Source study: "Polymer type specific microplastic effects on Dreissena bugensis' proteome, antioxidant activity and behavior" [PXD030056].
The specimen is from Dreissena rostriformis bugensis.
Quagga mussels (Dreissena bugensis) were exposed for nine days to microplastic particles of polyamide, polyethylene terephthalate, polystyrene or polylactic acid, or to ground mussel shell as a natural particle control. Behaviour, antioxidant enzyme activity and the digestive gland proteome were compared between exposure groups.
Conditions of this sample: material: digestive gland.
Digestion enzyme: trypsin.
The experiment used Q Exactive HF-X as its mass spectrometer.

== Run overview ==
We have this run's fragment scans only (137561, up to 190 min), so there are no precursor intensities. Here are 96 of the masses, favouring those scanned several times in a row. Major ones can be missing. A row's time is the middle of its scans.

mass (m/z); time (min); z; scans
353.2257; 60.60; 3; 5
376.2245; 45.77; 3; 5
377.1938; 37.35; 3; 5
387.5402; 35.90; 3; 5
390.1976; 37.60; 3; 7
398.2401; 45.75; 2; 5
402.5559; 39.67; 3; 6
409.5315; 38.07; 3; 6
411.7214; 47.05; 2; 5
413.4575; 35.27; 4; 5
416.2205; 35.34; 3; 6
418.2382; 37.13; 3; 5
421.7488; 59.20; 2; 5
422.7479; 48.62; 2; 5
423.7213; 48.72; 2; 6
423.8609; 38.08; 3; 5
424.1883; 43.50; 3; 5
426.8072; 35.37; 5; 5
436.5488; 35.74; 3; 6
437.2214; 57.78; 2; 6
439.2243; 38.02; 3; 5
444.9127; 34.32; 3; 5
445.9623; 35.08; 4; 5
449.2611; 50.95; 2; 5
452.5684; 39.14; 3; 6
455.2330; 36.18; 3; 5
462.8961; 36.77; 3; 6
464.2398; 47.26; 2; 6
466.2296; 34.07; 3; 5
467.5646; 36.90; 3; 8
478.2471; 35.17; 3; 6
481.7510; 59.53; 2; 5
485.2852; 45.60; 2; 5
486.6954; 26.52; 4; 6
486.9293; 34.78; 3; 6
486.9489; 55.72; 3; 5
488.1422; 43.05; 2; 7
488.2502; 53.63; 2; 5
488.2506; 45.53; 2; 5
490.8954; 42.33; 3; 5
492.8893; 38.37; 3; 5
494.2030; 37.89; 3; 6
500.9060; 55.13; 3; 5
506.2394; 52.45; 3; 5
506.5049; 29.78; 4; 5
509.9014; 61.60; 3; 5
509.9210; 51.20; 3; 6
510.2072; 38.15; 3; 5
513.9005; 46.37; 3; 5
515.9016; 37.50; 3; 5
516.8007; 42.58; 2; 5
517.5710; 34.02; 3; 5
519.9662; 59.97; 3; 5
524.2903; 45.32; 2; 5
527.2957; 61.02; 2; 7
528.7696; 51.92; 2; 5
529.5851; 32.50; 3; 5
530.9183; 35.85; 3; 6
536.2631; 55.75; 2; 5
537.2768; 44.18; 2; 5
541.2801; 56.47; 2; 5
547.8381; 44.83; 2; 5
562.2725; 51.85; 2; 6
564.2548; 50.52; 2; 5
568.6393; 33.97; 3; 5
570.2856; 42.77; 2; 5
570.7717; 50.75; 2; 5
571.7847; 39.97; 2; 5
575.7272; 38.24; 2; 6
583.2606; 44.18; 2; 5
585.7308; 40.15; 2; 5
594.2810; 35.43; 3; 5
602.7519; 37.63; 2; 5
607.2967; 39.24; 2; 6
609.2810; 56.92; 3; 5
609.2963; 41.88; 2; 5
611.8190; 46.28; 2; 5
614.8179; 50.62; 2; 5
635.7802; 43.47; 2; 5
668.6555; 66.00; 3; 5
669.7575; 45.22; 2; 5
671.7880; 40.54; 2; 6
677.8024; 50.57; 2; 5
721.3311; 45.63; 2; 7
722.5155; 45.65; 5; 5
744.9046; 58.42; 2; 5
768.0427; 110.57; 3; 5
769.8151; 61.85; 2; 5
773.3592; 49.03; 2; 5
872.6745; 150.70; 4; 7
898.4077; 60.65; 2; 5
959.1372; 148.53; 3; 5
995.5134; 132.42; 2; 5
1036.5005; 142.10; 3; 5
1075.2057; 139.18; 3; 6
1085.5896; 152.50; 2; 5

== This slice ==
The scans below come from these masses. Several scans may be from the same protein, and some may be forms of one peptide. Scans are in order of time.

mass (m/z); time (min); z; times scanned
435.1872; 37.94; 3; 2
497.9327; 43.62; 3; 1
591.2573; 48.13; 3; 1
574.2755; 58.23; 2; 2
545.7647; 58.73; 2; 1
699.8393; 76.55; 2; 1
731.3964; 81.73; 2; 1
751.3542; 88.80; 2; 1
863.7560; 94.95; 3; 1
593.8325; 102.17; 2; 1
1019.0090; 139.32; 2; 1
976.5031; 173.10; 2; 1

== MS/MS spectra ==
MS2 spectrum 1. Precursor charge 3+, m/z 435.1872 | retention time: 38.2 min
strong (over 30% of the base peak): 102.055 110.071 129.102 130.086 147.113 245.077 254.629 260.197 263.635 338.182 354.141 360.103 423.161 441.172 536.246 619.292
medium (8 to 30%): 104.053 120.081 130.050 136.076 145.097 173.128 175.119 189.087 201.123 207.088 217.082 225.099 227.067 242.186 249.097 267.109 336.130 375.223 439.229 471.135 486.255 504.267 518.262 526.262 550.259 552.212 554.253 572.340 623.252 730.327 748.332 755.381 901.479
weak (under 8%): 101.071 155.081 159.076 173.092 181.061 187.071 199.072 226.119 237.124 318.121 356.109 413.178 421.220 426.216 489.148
Proposed peptide: HDNQGAMPDYR
Confidence in the match: fair, 80%
Other candidates: ESM(+15.99)GYSEEDIK (speculative, 10%)
Ion assignments (best match): 101.071 is imm Q | 104.053 is imm M | 110.071 is imm H | 136.076 is imm Y | 175.119 is y1 | 225.099 is a2 | 338.182 is y2 | 550.259 is y4 | 552.212 is b5 | 623.252 is b6

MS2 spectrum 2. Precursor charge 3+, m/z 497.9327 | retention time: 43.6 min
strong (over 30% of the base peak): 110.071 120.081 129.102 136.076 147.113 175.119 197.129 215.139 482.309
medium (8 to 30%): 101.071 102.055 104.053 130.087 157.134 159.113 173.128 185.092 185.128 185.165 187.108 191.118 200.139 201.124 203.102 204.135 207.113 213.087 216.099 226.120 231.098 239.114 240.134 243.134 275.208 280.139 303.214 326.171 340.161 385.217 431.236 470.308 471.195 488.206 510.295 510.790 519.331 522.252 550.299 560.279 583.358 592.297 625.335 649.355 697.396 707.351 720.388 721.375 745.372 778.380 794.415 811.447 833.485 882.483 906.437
Proposed peptide: ELTESVLKDSDKK
Confidence in the match: firm, 99%
Other candidates: none found
Ion assignments: 102.055 is a1 | 129.102 is y1-H2O | 130.087 is y1-NH3 | 147.113 is y1 | 187.108 is y3-NH3++ | 215.139 is a2 | 243.134 is b2 | 275.208 is y2 | 326.171 is b3-H2O | 510.295 is y9++ | 592.297 is y5 | 625.335 is y11++ | 720.388 is y6

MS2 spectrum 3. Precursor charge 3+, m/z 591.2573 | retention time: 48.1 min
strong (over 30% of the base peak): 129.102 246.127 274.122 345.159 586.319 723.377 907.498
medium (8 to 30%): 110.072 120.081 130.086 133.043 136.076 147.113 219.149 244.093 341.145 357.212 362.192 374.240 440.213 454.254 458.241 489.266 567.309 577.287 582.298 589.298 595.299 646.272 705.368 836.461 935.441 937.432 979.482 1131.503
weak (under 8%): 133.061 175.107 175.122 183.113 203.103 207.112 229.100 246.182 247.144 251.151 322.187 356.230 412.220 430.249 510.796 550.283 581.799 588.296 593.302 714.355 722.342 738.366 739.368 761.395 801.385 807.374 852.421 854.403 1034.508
Proposed peptide: FVAYC(+57.02)SDQAH(+15.99)SSVER
Confidence in the match: speculative, 25%
Other candidates: none found
Ion assignments: 110.072 is imm H | 120.081 is imm F | 133.043 is imm C(cam) | 136.076 is imm Y | 175.122 is y1 | 219.149 is a2 | 247.144 is b2 | 577.287 is y5 | 646.272 is y11++ | 801.385 is y7 | 1131.503 is y10

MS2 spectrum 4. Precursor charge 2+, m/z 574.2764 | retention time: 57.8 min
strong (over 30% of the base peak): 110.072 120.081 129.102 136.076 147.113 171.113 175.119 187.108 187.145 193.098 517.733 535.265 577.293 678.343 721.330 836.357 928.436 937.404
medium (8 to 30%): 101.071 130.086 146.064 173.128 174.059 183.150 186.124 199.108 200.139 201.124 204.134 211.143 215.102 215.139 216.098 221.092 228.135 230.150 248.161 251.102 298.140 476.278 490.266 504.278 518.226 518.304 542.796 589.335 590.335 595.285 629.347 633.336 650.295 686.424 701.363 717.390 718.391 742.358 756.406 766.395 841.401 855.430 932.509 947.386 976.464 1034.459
Proposed peptide: LPTDADC(+57.02)SLR
Confidence in the match: firm, 99%
Other candidates: none found
Ion assignments: 175.119 is y1 | 183.150 is a2 | 211.143 is b2 | 517.733 is y9++ | 535.265 is y4 | 650.295 is y5 | 721.330 is y6 | 836.357 is y7 | 937.404 is y8 | 1034.459 is y9

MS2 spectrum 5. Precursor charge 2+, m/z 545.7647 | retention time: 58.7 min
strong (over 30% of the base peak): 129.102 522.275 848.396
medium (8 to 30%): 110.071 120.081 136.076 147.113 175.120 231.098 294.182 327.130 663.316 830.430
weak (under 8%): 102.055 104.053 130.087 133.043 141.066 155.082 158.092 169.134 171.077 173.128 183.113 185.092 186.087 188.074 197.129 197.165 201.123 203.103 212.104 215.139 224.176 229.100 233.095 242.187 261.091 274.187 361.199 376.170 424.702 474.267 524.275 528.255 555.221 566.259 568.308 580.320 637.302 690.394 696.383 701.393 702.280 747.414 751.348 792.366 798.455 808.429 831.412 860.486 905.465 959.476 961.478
Proposed peptide: MEEVQAEVR
Confidence in the match: good, 90%
Other candidates: none found
Ion assignments: 102.055 is imm E | 104.053 is imm M | 158.092 is y1-NH3 | 175.120 is y1 | 233.095 is a2 | 261.091 is b2 | 274.187 is y2 | 474.267 is y4 | 701.393 is y6 | 830.430 is y7 | 959.476 is y8
Probably mixed in: KLPNDPMFK (2+), giving 147.113 is y1 | 242.187 is b2 | 294.182 is y2 | 522.275 is y4 | 568.308 is b5 | 637.302 is y5 | 751.348 is y6 | 848.396 is y7 | 961.478 is y8

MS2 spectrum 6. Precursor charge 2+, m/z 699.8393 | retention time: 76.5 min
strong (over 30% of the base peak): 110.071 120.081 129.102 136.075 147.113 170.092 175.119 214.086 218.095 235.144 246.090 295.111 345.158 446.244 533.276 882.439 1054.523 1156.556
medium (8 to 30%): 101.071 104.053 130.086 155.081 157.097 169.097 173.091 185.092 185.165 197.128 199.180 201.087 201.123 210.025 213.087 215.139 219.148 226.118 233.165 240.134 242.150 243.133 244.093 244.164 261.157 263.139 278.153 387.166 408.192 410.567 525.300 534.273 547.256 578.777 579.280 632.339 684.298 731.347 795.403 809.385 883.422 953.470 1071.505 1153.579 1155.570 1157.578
Proposed peptide: NMVTASYVSPAMK
Confidence in the match: firm, 99%
Other candidates: none found
Ion assignments: 104.053 is imm M | 129.102 is y1-H2O | 130.086 is y1-NH3 | 136.075 is imm Y | 147.113 is y1 | 155.081 is int TA-H2O | 157.097 is int SP-CO | 169.097 is int PA | 173.091 is int TA | 185.092 is int SP | 201.123 is int VT | 218.095 is a2 | 235.144 is int YV-CO | 246.090 is b2 | 263.139 is int YV | 278.153 is y2 | 345.158 is b3 | 387.166 is int SPAM | 446.244 is y4 | 533.276 is y5 | 632.339 is y6 | 795.403 is y7 | 882.439 is y8 | 953.470 is y9 | 1054.523 is y10 | 1153.579 is y11

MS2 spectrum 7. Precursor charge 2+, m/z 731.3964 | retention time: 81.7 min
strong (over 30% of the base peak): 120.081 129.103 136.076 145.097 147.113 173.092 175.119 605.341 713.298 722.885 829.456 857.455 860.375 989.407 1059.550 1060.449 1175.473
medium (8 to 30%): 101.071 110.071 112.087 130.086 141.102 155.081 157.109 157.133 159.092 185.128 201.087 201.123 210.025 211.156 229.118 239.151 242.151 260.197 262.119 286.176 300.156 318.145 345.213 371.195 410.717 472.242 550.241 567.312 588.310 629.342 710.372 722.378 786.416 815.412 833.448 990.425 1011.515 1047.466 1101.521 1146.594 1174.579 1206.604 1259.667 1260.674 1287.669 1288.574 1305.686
Proposed peptide: RVFPEVEPGYLR
Confidence in the match: firm, 99%
Other candidates: none found
Ion assignments: 112.087 is imm R-NH3 | 120.081 is imm F | 136.076 is imm Y | 157.109 is y1-H2O | 175.119 is y1 | 239.151 is b2-NH3 | 318.145 is int PGY | 588.310 is y5-NH3 | 605.341 is y5 | 629.342 is b5 | 722.378 is precursor-H2O++ | 722.885 is precursor-NH3++ | 829.456 is a7 | 833.448 is y7 | 857.455 is b7 | 1011.515 is b9 | 1059.550 is y9 | 1146.594 is a10 | 1174.579 is b10 | 1206.604 is y10 | 1287.669 is b11 | 1305.686 is y11

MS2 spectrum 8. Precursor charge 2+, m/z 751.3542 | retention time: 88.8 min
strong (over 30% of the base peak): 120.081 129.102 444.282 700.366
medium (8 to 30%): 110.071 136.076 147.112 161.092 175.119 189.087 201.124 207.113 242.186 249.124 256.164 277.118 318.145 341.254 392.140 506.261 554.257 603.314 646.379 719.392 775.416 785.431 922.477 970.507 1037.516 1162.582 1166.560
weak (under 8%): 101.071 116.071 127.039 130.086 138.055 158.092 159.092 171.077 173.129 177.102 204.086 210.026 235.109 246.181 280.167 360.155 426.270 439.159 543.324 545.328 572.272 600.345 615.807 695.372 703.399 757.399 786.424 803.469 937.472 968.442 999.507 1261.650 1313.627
Proposed peptide: no peptide assigned

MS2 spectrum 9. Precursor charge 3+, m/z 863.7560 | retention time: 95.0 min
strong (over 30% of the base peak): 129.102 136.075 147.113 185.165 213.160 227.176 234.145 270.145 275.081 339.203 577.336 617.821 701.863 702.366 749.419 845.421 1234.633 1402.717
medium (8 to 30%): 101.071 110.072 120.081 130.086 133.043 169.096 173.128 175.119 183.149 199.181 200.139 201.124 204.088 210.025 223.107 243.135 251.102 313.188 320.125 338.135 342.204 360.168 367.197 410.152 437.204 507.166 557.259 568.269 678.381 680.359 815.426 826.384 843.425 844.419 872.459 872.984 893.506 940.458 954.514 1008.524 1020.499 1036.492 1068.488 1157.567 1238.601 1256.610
Proposed peptide: ISSYVSYC(+57.02)GGLPAPEDSKTPLGYK
Confidence in the match: firm, 99%
Other candidates: none found
Ion assignments: 129.102 is y1-H2O | 130.086 is y1-NH3 | 133.043 is imm C(cam) | 136.075 is imm Y | 147.113 is y1 | 173.128 is a2 | 201.124 is b2 | 270.145 is b3-H2O | 275.081 is int C(+57.02)GG | 320.125 is int SSY-H2O | 338.135 is int SSY | 339.203 is int GLPA | 367.197 is y3 | 437.204 is int SSYV | 557.259 is int PEDSK | 577.336 is y5 | 617.821 is y11++ | 678.381 is y6 | 701.863 is y13++ | 702.366 is y13++ iso1 | 815.426 is y16++ | 893.506 is y8 | 1008.524 is y9 | 1020.499 is y19++ | 1234.633 is y11 | 1238.601 is y23++ | 1402.717 is y13

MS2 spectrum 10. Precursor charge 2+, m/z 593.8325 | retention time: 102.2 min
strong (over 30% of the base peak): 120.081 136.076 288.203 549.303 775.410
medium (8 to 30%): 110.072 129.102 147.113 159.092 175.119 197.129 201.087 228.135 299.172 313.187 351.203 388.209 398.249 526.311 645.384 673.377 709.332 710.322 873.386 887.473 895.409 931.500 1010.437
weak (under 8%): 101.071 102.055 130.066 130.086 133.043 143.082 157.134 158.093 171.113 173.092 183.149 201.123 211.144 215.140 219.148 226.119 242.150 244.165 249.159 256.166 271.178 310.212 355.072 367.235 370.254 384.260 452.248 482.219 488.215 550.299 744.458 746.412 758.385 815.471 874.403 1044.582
Proposed peptide: AAIGVPQFDIR
Confidence in the match: firm, 99%
Other candidates: none found
Ion assignments: 101.071 is imm Q | 120.081 is imm F | 143.082 is b2 | 158.093 is y1-NH3 | 171.113 is int IG | 175.119 is y1 | 197.129 is int VP | 226.119 is int PQ | 242.150 is int AIG | 256.166 is b3 | 271.178 is y2-NH3 | 288.203 is y2 | 313.187 is b4 | 367.235 is int IGVP | 388.209 is y6++ | 488.215 is int PQFD | 550.299 is y4 | 758.385 is y6-NH3 | 775.410 is y6 | 931.500 is y8 | 1044.582 is y9
Probably mixed in: RQIQFVDWC(+57.02)PTGFK (3+), giving 147.113 is y1 | 351.203 is y3 | 398.249 is b3 | 452.248 is y4 | 526.311 is b4 | 549.303 is y5 | 673.377 is b5 | 709.332 is y6 | 887.473 is b7 | 895.409 is y7 | 1010.437 is y8

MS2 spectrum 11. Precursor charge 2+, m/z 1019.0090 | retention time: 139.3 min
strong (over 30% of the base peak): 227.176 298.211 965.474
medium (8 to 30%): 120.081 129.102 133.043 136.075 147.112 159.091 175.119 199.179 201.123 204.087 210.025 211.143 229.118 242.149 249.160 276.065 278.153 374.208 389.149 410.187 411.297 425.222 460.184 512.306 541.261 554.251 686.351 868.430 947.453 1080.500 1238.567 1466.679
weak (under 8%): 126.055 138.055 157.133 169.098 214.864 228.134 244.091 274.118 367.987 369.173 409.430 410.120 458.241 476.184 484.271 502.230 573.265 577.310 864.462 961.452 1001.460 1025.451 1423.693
Proposed peptide: LIALC(+57.02)DISADPGGSIEFMK
Confidence in the match: firm, 99%
Other candidates: none found
Ion assignments: 120.081 is imm F | 129.102 is y1-H2O | 133.043 is imm C(cam) | 147.112 is y1 | 199.179 is a2 | 201.123 is int IS | 227.176 is b2 | 229.118 is int DI | 276.065 is int C(+57.02)D | 278.153 is y2 | 298.211 is b3 | 389.149 is int LC(+57.02)D | 411.297 is b4 | 425.222 is y3 | 458.241 is int IALC(+57.02) | 460.184 is int ALC(+57.02)D | 502.230 is int LC(+57.02)DI | 541.261 is int PGGSIE | 686.351 is b6 | 868.430 is y8 | 947.453 is y9-H2O | 965.474 is y9 | 1080.500 is y10 | 1238.567 is y12 | 1466.679 is y14

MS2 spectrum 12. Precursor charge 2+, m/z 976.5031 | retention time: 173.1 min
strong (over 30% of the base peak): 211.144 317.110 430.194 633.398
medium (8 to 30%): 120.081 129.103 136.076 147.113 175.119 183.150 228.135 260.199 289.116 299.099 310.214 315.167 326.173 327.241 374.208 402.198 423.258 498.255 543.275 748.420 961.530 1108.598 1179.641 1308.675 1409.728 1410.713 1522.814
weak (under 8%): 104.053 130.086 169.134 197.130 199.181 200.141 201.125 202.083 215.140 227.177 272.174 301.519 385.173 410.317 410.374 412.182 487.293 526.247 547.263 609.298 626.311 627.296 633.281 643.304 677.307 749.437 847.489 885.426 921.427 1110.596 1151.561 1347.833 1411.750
Proposed peptide: DSNLLTEAFNVDPLYLK
Confidence in the match: firm, 99%
Other candidates: none found
Ion assignments: 120.081 is imm F | 129.103 is y1-H2O | 130.086 is y1-NH3 | 136.076 is imm Y | 147.113 is y1 | 183.150 is int PL-CO | 197.130 is int LT-H2O | 199.181 is int LL-CO | 200.141 is int NL-CO | 202.083 is int SN | 211.144 is int PL | 215.140 is int LT | 227.177 is int LL | 228.135 is int NL | 260.199 is y2 | 289.116 is a3 | 299.099 is b3-H2O | 315.167 is int SNL | 317.110 is b3 | 326.173 is int DPL | 374.208 is int PLY | 402.198 is a4 | 412.182 is b4-H2O | 423.258 is y3 | 430.194 is b4 | 487.293 is int PLYL | 526.247 is b5-NH3 | 543.275 is b5 | 626.311 is b6-H2O | 627.296 is b6-NH3 | 633.398 is y5 | 748.420 is y6 | 847.489 is y7 | 961.530 is y8 | 1108.598 is y9 | 1179.641 is y10 | 1308.675 is y11 | 1409.728 is y12 | 1522.814 is y13

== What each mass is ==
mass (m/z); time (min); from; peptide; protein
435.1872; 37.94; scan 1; HDNQGAMPDYR (uncertain); Aromatic-L-amino-acid decarboxylase (A0A9D4J360), if the peptide is right
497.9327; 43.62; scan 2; ELTESVLKDSDKK; Aromatic-L-amino-acid decarboxylase (A0A9D4J360)
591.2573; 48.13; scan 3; FVAYC(+57.02)SDQAH(+15.99)SSVER (only a guess); Aromatic-L-amino-acid decarboxylase (A0A9D4J360), if the peptide is right
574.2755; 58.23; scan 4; LPTDADC(+57.02)SLR; Aromatic-L-amino-acid decarboxylase (A0A9D4J360)
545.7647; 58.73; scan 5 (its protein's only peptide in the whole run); MEEVQAEVR; Uncharacterized protein (A0A9D4IG97) (rests on one peptide)
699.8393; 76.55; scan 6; NMVTASYVSPAMK; Saccharopine dehydrogenase (NAD(+), L-glutamate-forming) (A0A9D4S7J8)
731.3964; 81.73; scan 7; RVFPEVEPGYLR; Aromatic-L-amino-acid decarboxylase (A0A9D4J360)
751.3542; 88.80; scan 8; unknown; -
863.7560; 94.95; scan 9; ISSYVSYC(+57.02)GGLPAPEDSKTPLGYK; Saccharopine dehydrogenase (NAD(+), L-glutamate-forming) (A0A9D4S7J8)
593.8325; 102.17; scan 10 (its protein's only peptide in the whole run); AAIGVPQFDIR; Uncharacterized protein (A0A9D4K0V8) (rests on one peptide)
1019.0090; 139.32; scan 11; LIALC(+57.02)DISADPGGSIEFMK; Saccharopine dehydrogenase (NAD(+), L-glutamate-forming) (A0A9D4S7J8)
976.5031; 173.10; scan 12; DSNLLTEAFNVDPLYLK; Aromatic-L-amino-acid decarboxylase (A0A9D4J360)

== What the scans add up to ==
- Scans 2, 4, 7 and 12: 4 peptides of Aromatic-L-amino-acid decarboxylase (DPMN_151656, A0A9D4J360, Dreissena polymorpha). These scans cover residues 28-39, 209-218, 318-334 and 468-480 of its 480 residues. Scans 1 and 3 may belong here too.
- Scans 6, 9 and 11: 3 peptides of Saccharopine dehydrogenase (NAD(+), L-glutamate-forming) (DPMN_016854, A0A9D4S7J8, Dreissena polymorpha). These scans cover residues 358-376, 583-595 and 637-660 of its 938 residues.